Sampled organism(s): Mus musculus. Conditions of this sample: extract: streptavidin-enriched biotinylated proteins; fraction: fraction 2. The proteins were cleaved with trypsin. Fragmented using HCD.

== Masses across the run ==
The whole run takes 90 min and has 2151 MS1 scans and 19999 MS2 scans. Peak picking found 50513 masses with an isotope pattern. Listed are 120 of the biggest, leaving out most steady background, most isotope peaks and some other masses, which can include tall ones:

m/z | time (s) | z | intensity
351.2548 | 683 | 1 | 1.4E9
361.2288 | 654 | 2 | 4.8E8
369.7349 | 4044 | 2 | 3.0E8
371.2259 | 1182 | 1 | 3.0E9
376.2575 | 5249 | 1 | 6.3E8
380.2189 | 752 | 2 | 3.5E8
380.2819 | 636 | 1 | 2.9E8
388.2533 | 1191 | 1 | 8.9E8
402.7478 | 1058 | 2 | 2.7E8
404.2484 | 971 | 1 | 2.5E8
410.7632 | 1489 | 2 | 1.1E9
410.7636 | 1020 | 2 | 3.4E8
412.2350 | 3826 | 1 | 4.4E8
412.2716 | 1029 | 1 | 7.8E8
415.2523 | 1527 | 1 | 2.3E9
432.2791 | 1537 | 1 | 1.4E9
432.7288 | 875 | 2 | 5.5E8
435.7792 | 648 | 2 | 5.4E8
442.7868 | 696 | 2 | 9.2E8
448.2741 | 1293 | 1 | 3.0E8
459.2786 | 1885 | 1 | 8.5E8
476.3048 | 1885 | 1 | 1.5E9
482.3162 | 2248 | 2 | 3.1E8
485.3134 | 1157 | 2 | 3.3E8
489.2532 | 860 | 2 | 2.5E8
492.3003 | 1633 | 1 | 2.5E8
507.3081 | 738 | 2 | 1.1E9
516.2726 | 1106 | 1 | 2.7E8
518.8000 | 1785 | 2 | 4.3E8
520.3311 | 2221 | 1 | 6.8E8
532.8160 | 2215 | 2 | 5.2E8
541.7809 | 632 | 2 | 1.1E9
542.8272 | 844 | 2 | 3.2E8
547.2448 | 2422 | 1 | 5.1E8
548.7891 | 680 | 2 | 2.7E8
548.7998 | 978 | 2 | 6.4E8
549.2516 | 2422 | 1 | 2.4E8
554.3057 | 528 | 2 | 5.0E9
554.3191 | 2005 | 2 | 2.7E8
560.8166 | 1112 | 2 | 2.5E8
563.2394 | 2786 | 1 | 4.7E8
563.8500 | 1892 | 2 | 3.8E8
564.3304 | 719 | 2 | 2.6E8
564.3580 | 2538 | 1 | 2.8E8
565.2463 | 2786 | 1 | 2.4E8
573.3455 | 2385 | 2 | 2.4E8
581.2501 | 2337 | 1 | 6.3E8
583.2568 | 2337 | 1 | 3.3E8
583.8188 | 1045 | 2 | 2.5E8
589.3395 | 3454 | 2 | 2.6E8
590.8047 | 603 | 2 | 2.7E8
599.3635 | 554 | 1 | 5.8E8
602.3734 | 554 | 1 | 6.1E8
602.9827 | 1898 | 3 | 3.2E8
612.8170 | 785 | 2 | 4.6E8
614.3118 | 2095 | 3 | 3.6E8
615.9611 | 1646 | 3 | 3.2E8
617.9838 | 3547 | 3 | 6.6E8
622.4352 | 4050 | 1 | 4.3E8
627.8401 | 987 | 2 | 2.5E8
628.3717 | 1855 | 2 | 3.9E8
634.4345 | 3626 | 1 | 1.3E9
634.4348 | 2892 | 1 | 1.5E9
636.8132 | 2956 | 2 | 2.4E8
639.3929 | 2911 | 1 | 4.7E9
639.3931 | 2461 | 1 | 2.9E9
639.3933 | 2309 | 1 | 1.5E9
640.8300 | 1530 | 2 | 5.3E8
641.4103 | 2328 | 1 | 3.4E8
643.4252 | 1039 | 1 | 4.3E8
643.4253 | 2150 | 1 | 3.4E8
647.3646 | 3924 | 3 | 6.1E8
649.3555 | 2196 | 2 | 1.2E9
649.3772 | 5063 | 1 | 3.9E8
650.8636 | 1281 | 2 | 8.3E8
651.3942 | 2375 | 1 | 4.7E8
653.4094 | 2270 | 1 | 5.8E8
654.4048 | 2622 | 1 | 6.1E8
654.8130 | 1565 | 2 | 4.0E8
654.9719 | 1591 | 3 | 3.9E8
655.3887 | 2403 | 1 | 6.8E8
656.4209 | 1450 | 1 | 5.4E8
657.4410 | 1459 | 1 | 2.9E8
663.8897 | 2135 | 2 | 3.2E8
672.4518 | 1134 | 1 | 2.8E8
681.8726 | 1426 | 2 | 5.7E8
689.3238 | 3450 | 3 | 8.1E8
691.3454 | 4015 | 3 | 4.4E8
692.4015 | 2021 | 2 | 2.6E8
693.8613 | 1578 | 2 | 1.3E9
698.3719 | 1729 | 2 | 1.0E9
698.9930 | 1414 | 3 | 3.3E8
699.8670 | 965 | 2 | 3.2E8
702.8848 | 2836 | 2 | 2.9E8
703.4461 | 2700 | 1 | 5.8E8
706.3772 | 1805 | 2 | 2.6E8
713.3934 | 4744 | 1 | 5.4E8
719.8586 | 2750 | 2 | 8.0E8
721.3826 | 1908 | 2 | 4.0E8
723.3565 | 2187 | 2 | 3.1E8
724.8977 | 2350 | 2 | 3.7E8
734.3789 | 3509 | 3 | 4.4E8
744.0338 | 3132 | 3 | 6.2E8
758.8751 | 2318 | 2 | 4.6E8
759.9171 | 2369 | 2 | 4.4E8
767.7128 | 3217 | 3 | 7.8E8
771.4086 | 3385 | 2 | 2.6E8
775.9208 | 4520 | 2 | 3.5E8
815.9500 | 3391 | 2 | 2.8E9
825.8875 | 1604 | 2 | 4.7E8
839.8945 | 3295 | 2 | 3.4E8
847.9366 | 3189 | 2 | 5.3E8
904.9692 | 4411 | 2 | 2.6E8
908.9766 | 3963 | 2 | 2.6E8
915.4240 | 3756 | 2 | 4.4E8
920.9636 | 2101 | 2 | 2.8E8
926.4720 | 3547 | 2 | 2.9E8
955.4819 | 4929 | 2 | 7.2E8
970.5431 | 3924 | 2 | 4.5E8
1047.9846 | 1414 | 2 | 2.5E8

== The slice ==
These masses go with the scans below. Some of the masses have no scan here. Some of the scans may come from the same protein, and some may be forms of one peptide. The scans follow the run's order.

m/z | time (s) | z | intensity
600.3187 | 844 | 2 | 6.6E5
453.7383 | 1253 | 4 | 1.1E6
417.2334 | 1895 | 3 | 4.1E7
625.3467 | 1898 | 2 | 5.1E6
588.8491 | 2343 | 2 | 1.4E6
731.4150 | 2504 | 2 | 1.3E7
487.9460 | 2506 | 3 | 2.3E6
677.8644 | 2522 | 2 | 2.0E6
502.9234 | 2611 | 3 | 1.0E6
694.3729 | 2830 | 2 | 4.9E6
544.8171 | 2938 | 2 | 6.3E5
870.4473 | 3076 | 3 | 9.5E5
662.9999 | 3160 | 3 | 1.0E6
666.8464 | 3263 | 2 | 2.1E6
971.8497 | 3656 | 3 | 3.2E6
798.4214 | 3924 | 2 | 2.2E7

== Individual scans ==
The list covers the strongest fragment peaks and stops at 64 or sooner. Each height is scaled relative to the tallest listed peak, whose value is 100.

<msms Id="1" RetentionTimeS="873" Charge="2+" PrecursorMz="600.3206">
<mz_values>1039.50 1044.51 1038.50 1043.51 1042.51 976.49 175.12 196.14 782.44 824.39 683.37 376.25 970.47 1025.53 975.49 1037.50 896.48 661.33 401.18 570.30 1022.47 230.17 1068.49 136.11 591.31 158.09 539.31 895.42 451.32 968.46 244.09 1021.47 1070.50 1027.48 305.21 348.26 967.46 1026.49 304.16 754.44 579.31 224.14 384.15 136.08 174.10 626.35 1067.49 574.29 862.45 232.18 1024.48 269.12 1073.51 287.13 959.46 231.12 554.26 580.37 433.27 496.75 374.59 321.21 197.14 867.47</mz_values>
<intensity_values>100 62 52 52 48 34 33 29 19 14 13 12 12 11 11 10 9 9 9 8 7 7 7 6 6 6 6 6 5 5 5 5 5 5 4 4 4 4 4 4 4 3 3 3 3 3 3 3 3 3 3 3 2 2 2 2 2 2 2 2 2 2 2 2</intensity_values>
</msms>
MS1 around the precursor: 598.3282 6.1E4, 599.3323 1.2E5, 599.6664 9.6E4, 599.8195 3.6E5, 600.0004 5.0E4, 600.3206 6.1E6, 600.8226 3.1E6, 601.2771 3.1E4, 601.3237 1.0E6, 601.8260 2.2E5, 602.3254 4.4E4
Annotated peaks: {"y1": 175.12, "y2": 304.16, "y5": 574.29, "y6": 661.33, "y7": 824.39, "b1": 376.25, "b2": 539.31, "b3": 626.35, "b4": 683.37, "b5": 782.44, "b6": 896.48, "b7": 1025.53, "y1-NH3": 158.09, "y2-NH3": 287.13, "y3-NH3": 401.18, "a1": 348.26, "a5": 754.44, "p-H2O^2": 591.31, "Y immonium": 136.08, "intact tag": 305.21}
Hits: {"(+304.21)-AYSGVNER": "99%"}
Protein: Nucleoside diphosphate kinase 3 (Nme3, Q9WV85)

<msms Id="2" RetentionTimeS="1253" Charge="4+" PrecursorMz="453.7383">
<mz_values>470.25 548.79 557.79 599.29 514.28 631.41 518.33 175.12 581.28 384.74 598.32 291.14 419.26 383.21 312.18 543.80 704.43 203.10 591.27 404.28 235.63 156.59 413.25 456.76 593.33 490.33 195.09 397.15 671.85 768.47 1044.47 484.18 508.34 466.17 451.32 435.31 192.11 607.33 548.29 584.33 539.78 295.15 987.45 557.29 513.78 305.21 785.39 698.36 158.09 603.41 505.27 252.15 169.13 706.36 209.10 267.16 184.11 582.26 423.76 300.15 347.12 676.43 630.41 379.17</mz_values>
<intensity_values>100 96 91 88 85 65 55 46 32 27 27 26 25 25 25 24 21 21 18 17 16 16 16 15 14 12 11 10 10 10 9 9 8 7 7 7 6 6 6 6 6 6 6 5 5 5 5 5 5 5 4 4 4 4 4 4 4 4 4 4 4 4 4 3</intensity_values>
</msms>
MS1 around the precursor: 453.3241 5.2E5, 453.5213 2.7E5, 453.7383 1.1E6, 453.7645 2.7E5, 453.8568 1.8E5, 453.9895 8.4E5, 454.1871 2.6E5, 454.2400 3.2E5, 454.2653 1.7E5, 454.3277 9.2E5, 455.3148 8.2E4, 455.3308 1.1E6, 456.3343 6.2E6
Annotated peaks: {"y1": 175.12, "y2": 312.18, "y2^2": 156.59, "y3": 383.21, "y3^2": 192.11, "y4": 470.25, "y4^2": 235.63, "y5": 599.29, "y5^2": 300.15, "y6": 698.36, "y7": 785.39, "y9": 987.45, "y10": 1044.47, "y11^2": 591.27, "b1": 419.26, "b2": 518.33, "b3": 631.41, "b4": 768.47, "b4^2": 384.74, "b5^2": 413.25, "b6^2": 456.76, "b7^2": 514.28, "b8^2": 557.79, "b9^2": 607.33, "b10^2": 671.85, "y1-NH3": 158.09, "y2-NH3": 295.15, "y5-H2O": 581.28, "y5-NH3": 582.26, "y5-H2O^2": 291.14, "b7-H2O^2": 505.27, "b8-H2O^2": 548.79, "b9-H2O^2": 598.32, "b11-H2O^2": 706.36, "a2": 490.33, "a3": 603.41, "internal HG": 195.09, "internal AH": 209.10, "internal GSDS": 347.12, "internal HGSD": 397.15, "intact tag": 305.21}
Hits: {"(+304.21)-NVIHGSDSVESAHR": "99%"}
Protein: Nucleoside diphosphate kinase 3 (Nme3, Q9WV85)

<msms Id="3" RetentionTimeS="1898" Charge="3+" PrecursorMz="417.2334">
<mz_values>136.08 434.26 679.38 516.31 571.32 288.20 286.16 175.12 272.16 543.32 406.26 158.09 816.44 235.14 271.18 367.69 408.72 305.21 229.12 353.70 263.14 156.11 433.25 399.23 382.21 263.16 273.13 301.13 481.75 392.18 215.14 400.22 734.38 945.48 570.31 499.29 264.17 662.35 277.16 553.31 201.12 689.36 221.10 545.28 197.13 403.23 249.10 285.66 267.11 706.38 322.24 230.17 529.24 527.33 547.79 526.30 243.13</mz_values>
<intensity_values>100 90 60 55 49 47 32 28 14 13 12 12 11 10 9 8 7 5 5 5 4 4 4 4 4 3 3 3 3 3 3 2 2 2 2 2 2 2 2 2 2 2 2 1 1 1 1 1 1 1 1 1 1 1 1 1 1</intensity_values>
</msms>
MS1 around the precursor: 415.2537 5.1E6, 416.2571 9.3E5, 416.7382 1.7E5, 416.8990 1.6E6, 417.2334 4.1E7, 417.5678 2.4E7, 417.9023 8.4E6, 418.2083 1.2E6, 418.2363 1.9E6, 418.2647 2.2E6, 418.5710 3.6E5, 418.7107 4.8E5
Annotated peaks: {"y1": 175.12, "y2": 288.20, "y4": 516.31, "y5": 679.38, "y6": 816.44, "y6^2": 408.72, "b1": 434.26, "b2": 571.32, "b2^2": 286.16, "b3": 734.38, "b3^2": 367.69, "b5^2": 481.75, "y1-NH3": 158.09, "y2-NH3": 271.18, "y3-H2O": 399.23, "y3-NH3": 400.22, "y4-NH3": 499.29, "y5-NH3": 662.35, "b2-H2O": 553.31, "b2-H2O^2": 277.16, "a1": 406.26, "a2": 543.32, "a3": 706.38, "internal VE-CO": 201.12, "internal EL-CO": 215.14, "internal VE": 229.12, "internal YV-CO": 235.14, "internal EL": 243.13, "internal YV": 263.14, "internal HY-CO": 273.13, "internal HY": 301.13, "internal YVE": 392.18, "internal HYVE": 529.24, "Y immonium": 136.08, "intact tag": 305.21}
Hits: {"(+304.21)-EHYVELR": "95%"}
Protein: Nucleoside diphosphate kinase 3 (Nme3, Q9WV85)

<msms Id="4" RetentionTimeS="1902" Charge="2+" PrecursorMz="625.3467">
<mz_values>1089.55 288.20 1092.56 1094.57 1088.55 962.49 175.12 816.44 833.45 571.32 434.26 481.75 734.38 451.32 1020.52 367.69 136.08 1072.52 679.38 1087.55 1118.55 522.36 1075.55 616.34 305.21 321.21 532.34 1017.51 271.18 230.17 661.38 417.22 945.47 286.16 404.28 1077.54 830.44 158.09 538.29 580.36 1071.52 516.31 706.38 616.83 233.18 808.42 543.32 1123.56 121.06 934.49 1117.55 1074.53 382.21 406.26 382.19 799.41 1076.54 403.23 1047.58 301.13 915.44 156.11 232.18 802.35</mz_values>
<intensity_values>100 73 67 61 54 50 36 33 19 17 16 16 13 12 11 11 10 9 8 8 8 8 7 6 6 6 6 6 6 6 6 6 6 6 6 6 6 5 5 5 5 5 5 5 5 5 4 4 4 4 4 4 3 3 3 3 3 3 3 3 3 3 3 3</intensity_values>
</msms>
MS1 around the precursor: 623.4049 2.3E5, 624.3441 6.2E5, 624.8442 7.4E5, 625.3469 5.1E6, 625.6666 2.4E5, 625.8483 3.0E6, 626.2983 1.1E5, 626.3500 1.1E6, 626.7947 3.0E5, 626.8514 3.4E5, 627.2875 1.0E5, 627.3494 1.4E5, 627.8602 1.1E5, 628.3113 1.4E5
The same neutral mass as scan 3, at another charge and at about the same time. The peaks in common include that scan's b2, b3, b5^2, y1, y2, y4, y5 and y6.
Annotated peaks: {"y1": 175.12, "y2": 288.20, "y4": 516.31, "y5": 679.38, "y6": 816.44, "b1": 434.26, "b2": 571.32, "b3": 734.38, "b4": 833.45, "b4^2": 417.22, "b5": 962.49, "b5^2": 481.75, "b6^2": 538.29, "y1-NH3": 158.09, "y2-NH3": 271.18, "y6-NH3": 799.41, "a1": 406.26, "a2": 543.32, "a3": 706.38, "a5": 934.49, "p-H2O^2": 616.34, "p-NH3^2": 616.83, "internal HY": 301.13, "Y immonium": 136.08, "intact tag": 305.21}
Hits: {"(+304.21)-EHYVELR": "99%"}
Protein: Nucleoside diphosphate kinase 3 (Nme3, Q9WV85)

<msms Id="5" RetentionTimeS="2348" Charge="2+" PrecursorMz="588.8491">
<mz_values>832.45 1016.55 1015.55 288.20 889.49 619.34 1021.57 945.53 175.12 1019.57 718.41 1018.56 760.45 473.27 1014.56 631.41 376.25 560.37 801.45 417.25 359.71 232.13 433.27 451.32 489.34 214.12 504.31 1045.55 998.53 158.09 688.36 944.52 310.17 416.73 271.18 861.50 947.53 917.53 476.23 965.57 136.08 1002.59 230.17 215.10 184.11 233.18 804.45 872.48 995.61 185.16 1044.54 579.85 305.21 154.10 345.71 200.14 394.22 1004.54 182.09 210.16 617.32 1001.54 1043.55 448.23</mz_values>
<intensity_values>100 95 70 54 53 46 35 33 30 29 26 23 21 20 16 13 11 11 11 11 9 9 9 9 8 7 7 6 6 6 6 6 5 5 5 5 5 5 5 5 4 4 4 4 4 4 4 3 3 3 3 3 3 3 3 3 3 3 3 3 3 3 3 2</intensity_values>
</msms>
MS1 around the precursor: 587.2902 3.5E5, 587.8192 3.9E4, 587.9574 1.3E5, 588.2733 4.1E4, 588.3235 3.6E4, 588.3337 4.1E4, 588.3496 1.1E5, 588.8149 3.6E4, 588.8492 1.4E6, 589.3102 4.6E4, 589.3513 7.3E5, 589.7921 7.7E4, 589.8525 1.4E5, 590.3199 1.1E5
Annotated peaks: {"y1": 175.12, "y2": 288.20, "y3": 417.25, "y5": 617.32, "y6": 688.36, "y7": 801.45, "b1": 376.25, "b2": 489.34, "b3": 560.37, "b4": 631.41, "b5": 760.45, "b6": 889.49, "b7": 1002.59, "y1-NH3": 158.09, "y2-NH3": 271.18, "a6": 861.50, "p-H2O^2": 579.85, "intact tag": 305.21}
Hits: {"(+304.21)-ALAAEEIR": "99%"}
Protein: ATPase WRNIP1 (Wrnip1, Q91XU0)

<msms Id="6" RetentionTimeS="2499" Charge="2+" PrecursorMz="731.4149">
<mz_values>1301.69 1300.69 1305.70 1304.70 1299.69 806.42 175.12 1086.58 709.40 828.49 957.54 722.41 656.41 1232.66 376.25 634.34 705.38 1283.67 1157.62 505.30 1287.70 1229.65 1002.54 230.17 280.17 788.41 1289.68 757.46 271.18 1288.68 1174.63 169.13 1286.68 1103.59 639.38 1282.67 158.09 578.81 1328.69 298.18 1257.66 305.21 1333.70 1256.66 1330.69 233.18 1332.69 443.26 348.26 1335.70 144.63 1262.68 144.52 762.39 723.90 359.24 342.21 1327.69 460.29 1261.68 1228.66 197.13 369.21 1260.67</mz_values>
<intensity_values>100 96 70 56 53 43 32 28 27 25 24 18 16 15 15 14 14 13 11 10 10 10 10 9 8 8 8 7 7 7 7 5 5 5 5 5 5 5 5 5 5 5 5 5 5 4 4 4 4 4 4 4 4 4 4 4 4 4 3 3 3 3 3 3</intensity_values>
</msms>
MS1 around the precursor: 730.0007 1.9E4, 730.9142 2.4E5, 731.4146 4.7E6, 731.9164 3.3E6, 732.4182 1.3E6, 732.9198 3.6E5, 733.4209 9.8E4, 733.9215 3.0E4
Annotated peaks: {"y1": 175.12, "y3": 359.24, "y4": 460.29, "y6": 656.41, "y7": 757.46, "y8": 828.49, "y9": 957.54, "y10": 1086.58, "b1": 376.25, "b2": 505.30, "b3": 634.34, "b4": 705.38, "b5": 806.42, "b7": 1002.54, "b8": 1103.59, "b9": 1174.63, "b10": 1287.70, "y1-NH3": 158.09, "y2-NH3": 271.18, "y3-NH3": 342.21, "y4-NH3": 443.26, "y6-NH3": 639.38, "b5-H2O": 788.41, "a1": 348.26, "p-H2O^2": 722.41, "internal TPV-H2O": 280.17, "internal TPV": 298.18, "internal ATPV": 369.21, "intact tag": 305.21}
Hits: {"(+304.21)-AEEATPVTALR": "99%"}
Protein: Band 4.1-like protein 3 (Epb41l3, Q9WV92)

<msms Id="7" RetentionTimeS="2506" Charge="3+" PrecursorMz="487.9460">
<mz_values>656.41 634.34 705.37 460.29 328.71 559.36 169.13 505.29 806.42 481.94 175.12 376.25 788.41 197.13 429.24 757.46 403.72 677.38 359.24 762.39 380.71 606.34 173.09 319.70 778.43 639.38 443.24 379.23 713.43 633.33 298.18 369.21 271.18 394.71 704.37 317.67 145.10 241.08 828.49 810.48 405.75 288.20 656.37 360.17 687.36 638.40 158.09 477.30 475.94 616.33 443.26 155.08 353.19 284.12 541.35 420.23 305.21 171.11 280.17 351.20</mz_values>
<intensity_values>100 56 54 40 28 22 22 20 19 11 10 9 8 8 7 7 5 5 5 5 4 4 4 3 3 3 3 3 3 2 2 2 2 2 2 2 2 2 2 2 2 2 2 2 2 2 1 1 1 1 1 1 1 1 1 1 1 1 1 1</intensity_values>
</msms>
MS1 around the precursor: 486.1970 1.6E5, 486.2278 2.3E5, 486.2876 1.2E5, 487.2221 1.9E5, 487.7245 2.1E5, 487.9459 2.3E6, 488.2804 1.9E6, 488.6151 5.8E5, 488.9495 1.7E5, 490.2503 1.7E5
Same neutral mass as scan 6, in a different charge state and at about the same time. Shared peaks include scan 6's b4, b5, y1, y3, y4, y6, y7 and y8.
Annotated peaks: {"y1": 175.12, "y2": 288.20, "y3": 359.24, "y4": 460.29, "y5": 559.36, "y6": 656.41, "y6^2": 328.71, "y7": 757.46, "y7^2": 379.23, "y8": 828.49, "b1": 376.25, "b2": 505.29, "b3": 634.34, "b4": 705.37, "b5": 806.42, "y1-NH3": 158.09, "y2-NH3": 271.18, "y4-NH3": 443.26, "y5-H2O": 541.35, "y6-H2O": 638.40, "y6-NH3": 639.38, "y6-H2O^2": 319.70, "y8-H2O": 810.48, "y8-H2O^2": 405.75, "b3-H2O": 616.33, "b4-H2O": 687.36, "b5-H2O": 788.41, "a2": 477.30, "a3": 606.34, "a4": 677.38, "a5": 778.43, "p-H2O^3": 481.94, "internal AT-CO": 145.10, "internal AT-H2O": 155.08, "internal PV-CO": 169.13, "internal AT": 173.09, "internal PV": 197.13, "internal TPV-H2O": 280.17, "internal TPV": 298.18, "internal ATPV": 369.21, "intact tag": 305.21}
Hits: {"(+304.21)-AEEATPVTALR": "99%"}
Protein: Band 4.1-like protein 3 (Epb41l3, Q9WV92)

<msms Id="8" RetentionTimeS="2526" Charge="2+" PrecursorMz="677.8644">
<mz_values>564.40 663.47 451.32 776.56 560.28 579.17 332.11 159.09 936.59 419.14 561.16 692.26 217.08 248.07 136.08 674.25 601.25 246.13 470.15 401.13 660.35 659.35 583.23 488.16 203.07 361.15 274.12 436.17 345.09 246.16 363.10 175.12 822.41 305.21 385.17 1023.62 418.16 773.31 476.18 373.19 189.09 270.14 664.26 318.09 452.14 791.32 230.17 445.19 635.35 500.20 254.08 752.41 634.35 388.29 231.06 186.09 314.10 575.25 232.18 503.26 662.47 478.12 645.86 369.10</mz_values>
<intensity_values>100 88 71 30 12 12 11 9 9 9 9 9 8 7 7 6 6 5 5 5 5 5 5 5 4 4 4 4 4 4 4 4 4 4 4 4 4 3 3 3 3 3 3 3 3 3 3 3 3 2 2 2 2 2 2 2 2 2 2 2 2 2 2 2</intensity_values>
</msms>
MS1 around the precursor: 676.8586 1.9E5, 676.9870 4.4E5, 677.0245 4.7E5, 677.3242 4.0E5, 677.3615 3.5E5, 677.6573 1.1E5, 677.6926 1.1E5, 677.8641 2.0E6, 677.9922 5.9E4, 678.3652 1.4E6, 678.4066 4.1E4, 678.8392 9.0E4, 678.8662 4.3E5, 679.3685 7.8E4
Annotated peaks: {"y1": 451.32, "y2": 564.40, "y3": 663.47, "y4": 776.56, "y5": 936.59, "y6": 1023.62, "b2": 217.08, "b3": 332.11, "b4": 419.14, "b5": 579.17, "b6": 692.26, "b7": 791.32, "b3-H2O": 314.10, "b4-H2O": 401.13, "b5-H2O": 561.16, "b6-H2O": 674.25, "b7-H2O": 773.31, "a2": 189.09, "a6": 664.26, "internal DS": 203.07, "internal DD": 231.06, "internal C(+57.02)I-CO": 246.13, "internal SC(+57.02)": 248.07, "internal C(+57.02)I": 274.12, "internal DDS": 318.09, "internal DSC(+57.02)-H2O": 345.09, "internal SC(+57.02)I": 361.15, "internal DSC(+57.02)": 363.10, "internal C(+57.02)IV": 373.19, "internal DSC(+57.02)I": 476.18, "internal DDSC(+57.02)": 478.12, "intact tag": 305.21}
Hits: {"TDDSC(+57.02)IVLK(+304.21)": "99%"}
Protein: Armadillo repeat-containing protein 8 (Armc8, Q9DBR3)

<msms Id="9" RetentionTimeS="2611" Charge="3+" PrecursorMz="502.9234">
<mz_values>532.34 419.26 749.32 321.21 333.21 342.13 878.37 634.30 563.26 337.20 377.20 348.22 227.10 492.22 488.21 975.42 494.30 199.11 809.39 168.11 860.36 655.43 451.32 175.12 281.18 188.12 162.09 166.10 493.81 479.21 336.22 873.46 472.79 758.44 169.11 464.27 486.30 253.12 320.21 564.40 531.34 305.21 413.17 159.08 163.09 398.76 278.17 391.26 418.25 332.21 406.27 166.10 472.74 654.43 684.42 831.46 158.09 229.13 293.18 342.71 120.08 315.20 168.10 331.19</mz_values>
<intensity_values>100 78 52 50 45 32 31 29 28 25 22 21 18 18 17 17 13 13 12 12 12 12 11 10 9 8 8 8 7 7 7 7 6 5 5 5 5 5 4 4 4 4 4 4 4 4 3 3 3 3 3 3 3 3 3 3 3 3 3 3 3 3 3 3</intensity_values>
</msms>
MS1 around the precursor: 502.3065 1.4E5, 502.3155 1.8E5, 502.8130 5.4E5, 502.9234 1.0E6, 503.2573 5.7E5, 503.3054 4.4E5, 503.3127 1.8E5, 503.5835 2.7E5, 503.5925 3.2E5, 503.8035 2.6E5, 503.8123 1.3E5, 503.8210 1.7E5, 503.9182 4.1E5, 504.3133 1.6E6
Annotated peaks: {"y1": 175.12, "y3": 377.20, "y4": 492.22, "y5": 563.26, "y6": 634.30, "y7": 749.32, "y8": 878.37, "y9": 975.42, "y9^2": 488.21, "b1": 419.26, "b2": 532.34, "b4": 758.44, "b5": 873.46, "y1-NH3": 158.09, "y2-NH3": 229.13, "y8-H2O": 860.36, "y9-H2O^2": 479.21, "a1": 391.26, "internal PE-CO": 199.11, "internal PE": 227.10, "internal PED": 342.13, "internal PEDA": 413.17, "intact tag": 305.21}
Hits: {"(+304.21)-NIPEDAADMAR": "99%"}
Protein: Bifunctional purine biosynthesis protein ATIC (Atic, Q9CWJ9)

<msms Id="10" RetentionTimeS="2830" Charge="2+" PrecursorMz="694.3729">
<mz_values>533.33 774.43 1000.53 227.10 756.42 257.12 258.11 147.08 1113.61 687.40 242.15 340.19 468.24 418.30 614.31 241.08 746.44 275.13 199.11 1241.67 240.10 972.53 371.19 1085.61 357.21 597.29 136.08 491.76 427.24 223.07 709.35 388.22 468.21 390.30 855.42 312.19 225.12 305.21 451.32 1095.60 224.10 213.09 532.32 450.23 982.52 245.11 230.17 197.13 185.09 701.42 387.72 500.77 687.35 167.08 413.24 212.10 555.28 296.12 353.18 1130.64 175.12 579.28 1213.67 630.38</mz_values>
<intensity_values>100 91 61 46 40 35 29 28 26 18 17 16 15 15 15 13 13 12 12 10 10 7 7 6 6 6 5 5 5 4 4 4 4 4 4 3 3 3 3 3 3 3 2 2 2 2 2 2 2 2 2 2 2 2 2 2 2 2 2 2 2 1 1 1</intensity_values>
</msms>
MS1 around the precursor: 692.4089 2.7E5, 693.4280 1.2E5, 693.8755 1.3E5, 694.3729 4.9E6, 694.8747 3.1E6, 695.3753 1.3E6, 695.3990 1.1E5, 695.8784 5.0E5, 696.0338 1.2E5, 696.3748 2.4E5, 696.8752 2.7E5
Annotated peaks: {"y1": 147.08, "y2": 275.13, "y3": 388.22, "y5": 614.31, "y8": 855.42, "b1": 418.30, "b2": 533.33, "b3": 630.38, "b4": 687.40, "b5": 774.43, "b7": 1000.53, "b8": 1113.61, "b9": 1241.67, "y2-H2O": 257.12, "y2-NH3": 258.11, "y3-NH3": 371.19, "y5-NH3": 597.29, "b5-H2O": 756.42, "b7-H2O": 982.52, "b8-H2O": 1095.60, "a1": 390.30, "a5": 746.44, "a7": 972.53, "a8": 1085.61, "a9": 1213.67, "internal SP-H2O": 167.08, "internal SP": 185.09, "internal PE-CO": 199.11, "internal DP": 213.09, "internal PE": 227.10, "internal LQ": 242.15, "internal PEL": 340.19, "internal PGSPE": 468.21, "internal PELQ": 468.24, "intact tag": 305.21}
Hits: {"(+304.21)-LDPGSPELQQ": "99%"}
Protein: Fatty acid synthase (Fasn, P19096)

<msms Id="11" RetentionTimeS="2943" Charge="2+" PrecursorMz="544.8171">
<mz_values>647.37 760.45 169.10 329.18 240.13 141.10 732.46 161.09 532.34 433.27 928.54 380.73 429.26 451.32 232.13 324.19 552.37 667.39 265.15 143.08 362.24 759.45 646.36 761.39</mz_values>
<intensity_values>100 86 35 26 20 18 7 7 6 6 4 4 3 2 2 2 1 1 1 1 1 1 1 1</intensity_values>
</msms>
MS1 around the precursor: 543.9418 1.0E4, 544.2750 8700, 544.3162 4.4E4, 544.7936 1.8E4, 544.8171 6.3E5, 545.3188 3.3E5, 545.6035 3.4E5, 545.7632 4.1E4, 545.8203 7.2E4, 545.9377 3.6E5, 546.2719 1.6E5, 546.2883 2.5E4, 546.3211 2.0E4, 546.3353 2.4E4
Annotated peaks: {"y2": 161.09, "y3": 232.13, "y4": 329.18, "b1": 362.24, "b2": 433.27, "b3": 532.34, "b4": 647.37, "b5": 760.45, "b7": 928.54, "y2-H2O": 143.08, "a5": 732.46, "internal PA-CO": 141.10, "internal PA": 169.10, "internal PAA": 240.13}
Hits: {"(+304.21)-GAVDIPAAA": "99%"}
Protein: Bifunctional purine biosynthesis protein ATIC (Atic, Q9CWJ9)

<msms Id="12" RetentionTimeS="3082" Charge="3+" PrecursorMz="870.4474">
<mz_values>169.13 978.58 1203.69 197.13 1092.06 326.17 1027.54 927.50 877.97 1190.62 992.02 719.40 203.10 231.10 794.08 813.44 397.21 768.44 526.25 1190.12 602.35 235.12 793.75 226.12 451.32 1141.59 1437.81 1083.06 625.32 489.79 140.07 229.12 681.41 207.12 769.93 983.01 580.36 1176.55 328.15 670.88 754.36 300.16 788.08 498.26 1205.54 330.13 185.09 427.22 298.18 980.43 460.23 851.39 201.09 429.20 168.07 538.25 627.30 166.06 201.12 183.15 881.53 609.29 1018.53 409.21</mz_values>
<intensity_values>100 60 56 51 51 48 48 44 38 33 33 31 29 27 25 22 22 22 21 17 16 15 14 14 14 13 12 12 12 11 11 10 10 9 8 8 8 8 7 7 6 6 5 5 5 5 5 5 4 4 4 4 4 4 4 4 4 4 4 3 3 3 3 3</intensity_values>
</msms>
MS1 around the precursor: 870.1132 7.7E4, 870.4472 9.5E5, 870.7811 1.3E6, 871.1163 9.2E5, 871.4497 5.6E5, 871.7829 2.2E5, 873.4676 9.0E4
Annotated peaks: {"y1": 451.32, "y2": 580.36, "y3": 681.41, "y4": 768.44, "y5": 881.53, "y6": 978.58, "y6^2": 489.79, "y8": 1203.69, "y8^2": 602.35, "y9^2": 670.88, "y10": 1437.81, "y10^2": 719.40, "y11^2": 769.93, "y12^2": 813.44, "y13^2": 877.97, "y14^2": 927.50, "y15^2": 992.02, "y16^2": 1027.54, "y17^2": 1092.06, "y18^2": 1141.59, "y19^2": 1190.12, "y19^3": 793.75, "b2": 231.10, "b3": 328.15, "b4": 427.22, "b6": 627.30, "y15-H2O^2": 983.01, "y16-H2O^2": 1018.53, "y17-H2O^2": 1083.06, "b4-H2O": 409.21, "b5-H2O": 538.25, "b6-H2O": 609.29, "a2": 203.10, "a3": 300.16, "internal PV-CO": 169.13, "internal PV": 197.13, "internal EA": 201.09, "internal LS": 201.12, "internal PH-CO": 207.12, "internal PQ": 226.12, "internal VE": 229.12, "internal PH": 235.12, "internal PLS": 298.18, "internal EPV": 326.17, "internal EAE": 330.13, "internal PVEA": 397.21, "internal VEAE": 429.20, "internal PHPQ": 460.23, "internal PVEAE": 526.25, "internal PVEAEV": 625.32, "y19^3 13C": 794.08, "y19^2 13C": 1190.62}
Hits: {"TEPVEAEVESTPHPQPLSTEK(+304.21)": "99%"}
Protein: Band 4.1-like protein 3 (Epb41l3, Q9WV92)

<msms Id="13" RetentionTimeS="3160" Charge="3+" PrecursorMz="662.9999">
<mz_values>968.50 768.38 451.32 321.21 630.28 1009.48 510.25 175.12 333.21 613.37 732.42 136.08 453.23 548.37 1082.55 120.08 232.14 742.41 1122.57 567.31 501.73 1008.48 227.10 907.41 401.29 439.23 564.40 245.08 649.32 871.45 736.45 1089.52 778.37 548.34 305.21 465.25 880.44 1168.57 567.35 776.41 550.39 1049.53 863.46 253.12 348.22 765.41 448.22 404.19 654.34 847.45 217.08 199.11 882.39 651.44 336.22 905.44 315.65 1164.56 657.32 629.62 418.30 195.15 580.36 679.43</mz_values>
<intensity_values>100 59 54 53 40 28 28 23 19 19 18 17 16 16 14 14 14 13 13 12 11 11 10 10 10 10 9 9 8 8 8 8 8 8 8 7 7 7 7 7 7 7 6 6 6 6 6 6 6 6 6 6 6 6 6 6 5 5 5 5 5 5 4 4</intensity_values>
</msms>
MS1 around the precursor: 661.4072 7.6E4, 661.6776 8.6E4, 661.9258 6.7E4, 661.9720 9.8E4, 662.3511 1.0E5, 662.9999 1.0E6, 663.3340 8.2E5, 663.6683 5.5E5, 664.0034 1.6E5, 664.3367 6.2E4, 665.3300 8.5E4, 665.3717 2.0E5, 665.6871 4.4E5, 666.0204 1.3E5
Annotated peaks: {"y1": 175.12, "y3": 401.29, "y5": 613.37, "y6": 742.41, "y7": 871.45, "y8": 968.50, "y9": 1082.55, "b2": 567.31, "b3": 654.34, "b4": 768.38, "b5": 905.44, "b5^2": 453.23, "b6^2": 510.25, "b6-NH3^2": 501.73, "p-NH3^3": 657.32, "F immonium": 120.08, "intact tag": 305.21}
Hits: {"(+304.21)-FDSNHNPEEPDIIR": "99%"}
Protein: Erbin (Erbin, Q80TH2)

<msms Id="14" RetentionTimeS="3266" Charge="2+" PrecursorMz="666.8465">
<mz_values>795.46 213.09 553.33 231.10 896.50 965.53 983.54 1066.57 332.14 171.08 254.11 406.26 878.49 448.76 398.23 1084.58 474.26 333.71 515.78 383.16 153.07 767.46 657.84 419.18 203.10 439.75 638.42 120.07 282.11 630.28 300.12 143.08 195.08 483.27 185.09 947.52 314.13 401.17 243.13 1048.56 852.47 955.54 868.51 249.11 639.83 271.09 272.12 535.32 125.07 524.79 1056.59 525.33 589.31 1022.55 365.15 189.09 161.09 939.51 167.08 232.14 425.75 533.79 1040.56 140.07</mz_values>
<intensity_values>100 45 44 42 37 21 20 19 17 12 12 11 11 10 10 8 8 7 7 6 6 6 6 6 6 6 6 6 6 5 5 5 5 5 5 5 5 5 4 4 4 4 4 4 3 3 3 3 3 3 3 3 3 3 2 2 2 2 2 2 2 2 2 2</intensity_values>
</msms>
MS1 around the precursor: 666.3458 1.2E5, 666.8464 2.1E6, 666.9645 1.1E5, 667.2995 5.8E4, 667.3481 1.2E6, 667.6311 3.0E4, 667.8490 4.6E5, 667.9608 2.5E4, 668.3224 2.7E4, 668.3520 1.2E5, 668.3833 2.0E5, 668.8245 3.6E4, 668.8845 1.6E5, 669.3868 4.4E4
Annotated peaks: {"y1": 120.07, "y2": 249.11, "b1": 406.26, "b2": 553.33, "b4": 795.46, "b5": 896.50, "b6": 983.54, "b7": 1084.58, "y2-H2O": 231.10, "y3-H2O": 332.14, "y4-H2O": 419.18, "b2-H2O": 535.32, "b5-H2O": 878.49, "b6-H2O": 965.53, "b7-H2O": 1066.57, "a2": 525.33, "a3": 638.42, "a4": 767.46, "a5": 868.51, "a6": 955.54, "a7": 1056.59, "p-H2O^2": 657.84, "internal TS-CO": 161.09, "internal TS-H2O": 171.08, "internal TS": 189.09, "internal LE": 243.13}
Hits: {"(+304.21)-TFLETSTET": "99%"}
Protein: Band 4.1-like protein 3 (Epb41l3, Q9WV92)

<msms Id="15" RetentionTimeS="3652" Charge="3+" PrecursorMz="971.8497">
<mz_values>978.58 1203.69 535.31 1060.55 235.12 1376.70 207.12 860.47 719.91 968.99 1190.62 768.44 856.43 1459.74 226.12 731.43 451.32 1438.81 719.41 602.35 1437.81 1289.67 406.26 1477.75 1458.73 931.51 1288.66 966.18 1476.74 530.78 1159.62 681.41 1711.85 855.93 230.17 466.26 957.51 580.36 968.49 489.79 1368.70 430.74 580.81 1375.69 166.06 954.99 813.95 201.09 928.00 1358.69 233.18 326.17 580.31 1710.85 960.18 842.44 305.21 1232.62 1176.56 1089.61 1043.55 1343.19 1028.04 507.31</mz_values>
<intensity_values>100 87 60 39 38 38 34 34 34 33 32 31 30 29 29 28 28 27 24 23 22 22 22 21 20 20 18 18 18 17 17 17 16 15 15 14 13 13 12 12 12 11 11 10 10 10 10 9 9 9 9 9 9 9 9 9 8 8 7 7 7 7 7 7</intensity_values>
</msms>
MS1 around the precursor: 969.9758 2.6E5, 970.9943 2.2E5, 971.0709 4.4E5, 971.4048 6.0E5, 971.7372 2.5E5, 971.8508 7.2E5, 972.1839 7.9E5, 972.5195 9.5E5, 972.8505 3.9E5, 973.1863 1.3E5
Relative to scan 12, this peptide measures about 304.21 Da heavier. The peaks in common include scan 12's y3, y4, y6, y6^2, y8, y8^2, y10 and y10^2. Shifted by that mass: that scan's b2 to 535.31, b4 to 731.43, b6 to 931.51.
Annotated peaks: {"y1": 451.32, "y2": 580.36, "y3": 681.41, "y4": 768.44, "y6": 978.58, "y6^2": 489.79, "y8": 1203.69, "y8^2": 602.35, "y10": 1437.81, "y10^2": 719.41, "b1": 406.26, "b2": 535.31, "b4": 731.43, "b5": 860.47, "b6": 931.51, "b7": 1060.55, "b8": 1159.62, "b9": 1288.66, "b10": 1375.69, "b11": 1476.74, "b13": 1710.85, "b13^2": 855.93, "b15^2": 968.49, "y7-NH3": 1089.61, "b11-H2O": 1458.73, "a2": 507.31, "p-NH3^3": 966.18, "internal EA": 201.09, "internal PH-CO": 207.12, "internal PQ": 226.12, "internal PH": 235.12, "internal EPV": 326.17, "intact tag": 305.21, "y10^2 13C": 719.91, "b13^2 13C": 856.43, "b9 13C": 1289.67, "y10 13C": 1438.81, "b11-H2O 13C": 1459.74, "b11 13C": 1477.75, "b13 13C": 1711.85}
Hits: {"(+304.21)-TEPVEAEVESTPHPQPLSTEK(+304.21)": "99%"}
Protein: Band 4.1-like protein 3 (Epb41l3, Q9WV92)

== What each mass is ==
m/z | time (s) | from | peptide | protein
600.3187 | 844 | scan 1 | (+304.21)-AYSGVNER | Nme3
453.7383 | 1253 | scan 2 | (+304.21)-NVIHGSDSVESAHR | Nme3
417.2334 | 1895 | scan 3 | (+304.21)-EHYVELR | Nme3
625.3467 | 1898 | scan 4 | (+304.21)-EHYVELR | Nme3
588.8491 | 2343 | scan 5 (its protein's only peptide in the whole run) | (+304.21)-ALAAEEIR | Wrnip1 (rests on one peptide)
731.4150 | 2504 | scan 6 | (+304.21)-AEEATPVTALR | Epb41l3
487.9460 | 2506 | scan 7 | (+304.21)-AEEATPVTALR | Epb41l3
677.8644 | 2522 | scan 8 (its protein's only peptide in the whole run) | TDDSC(+57.02)IVLK(+304.21) | Armc8 (rests on one peptide)
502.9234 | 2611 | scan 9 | (+304.21)-NIPEDAADMAR | Atic
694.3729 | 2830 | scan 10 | (+304.21)-LDPGSPELQQ | Fasn
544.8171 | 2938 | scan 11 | (+304.21)-GAVDIPAAA | Atic
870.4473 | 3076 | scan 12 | TEPVEAEVESTPHPQPLSTEK(+304.21) | Epb41l3
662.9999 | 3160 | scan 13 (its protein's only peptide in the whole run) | (+304.21)-FDSNHNPEEPDIIR | Erbin (rests on one peptide)
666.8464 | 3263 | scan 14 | (+304.21)-TFLETSTET | Epb41l3
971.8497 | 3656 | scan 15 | (+304.21)-TEPVEAEVESTPHPQPLSTEK(+304.21) | Epb41l3
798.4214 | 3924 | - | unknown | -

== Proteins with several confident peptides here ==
- Scans 1, 2, 3 and 4: 3 peptides of Nucleoside diphosphate kinase 3 (Nme3, Q9WV85). These scans cover residues 16-23, 67-73 and 132-145 of its 169 residues.
- Scans 6, 7, 12, 14 and 15: 3 peptides of Band 4.1-like protein 3 (Epb41l3, Q9WV92). These scans cover residues 514-524, 580-588 and 669-689 of its 929 residues.
- Scans 9 and 11: 2 peptides of Bifunctional purine biosynthesis protein ATIC (Atic, Q9CWJ9). These scans cover residues 80-90 and 255-263 of its 592 residues.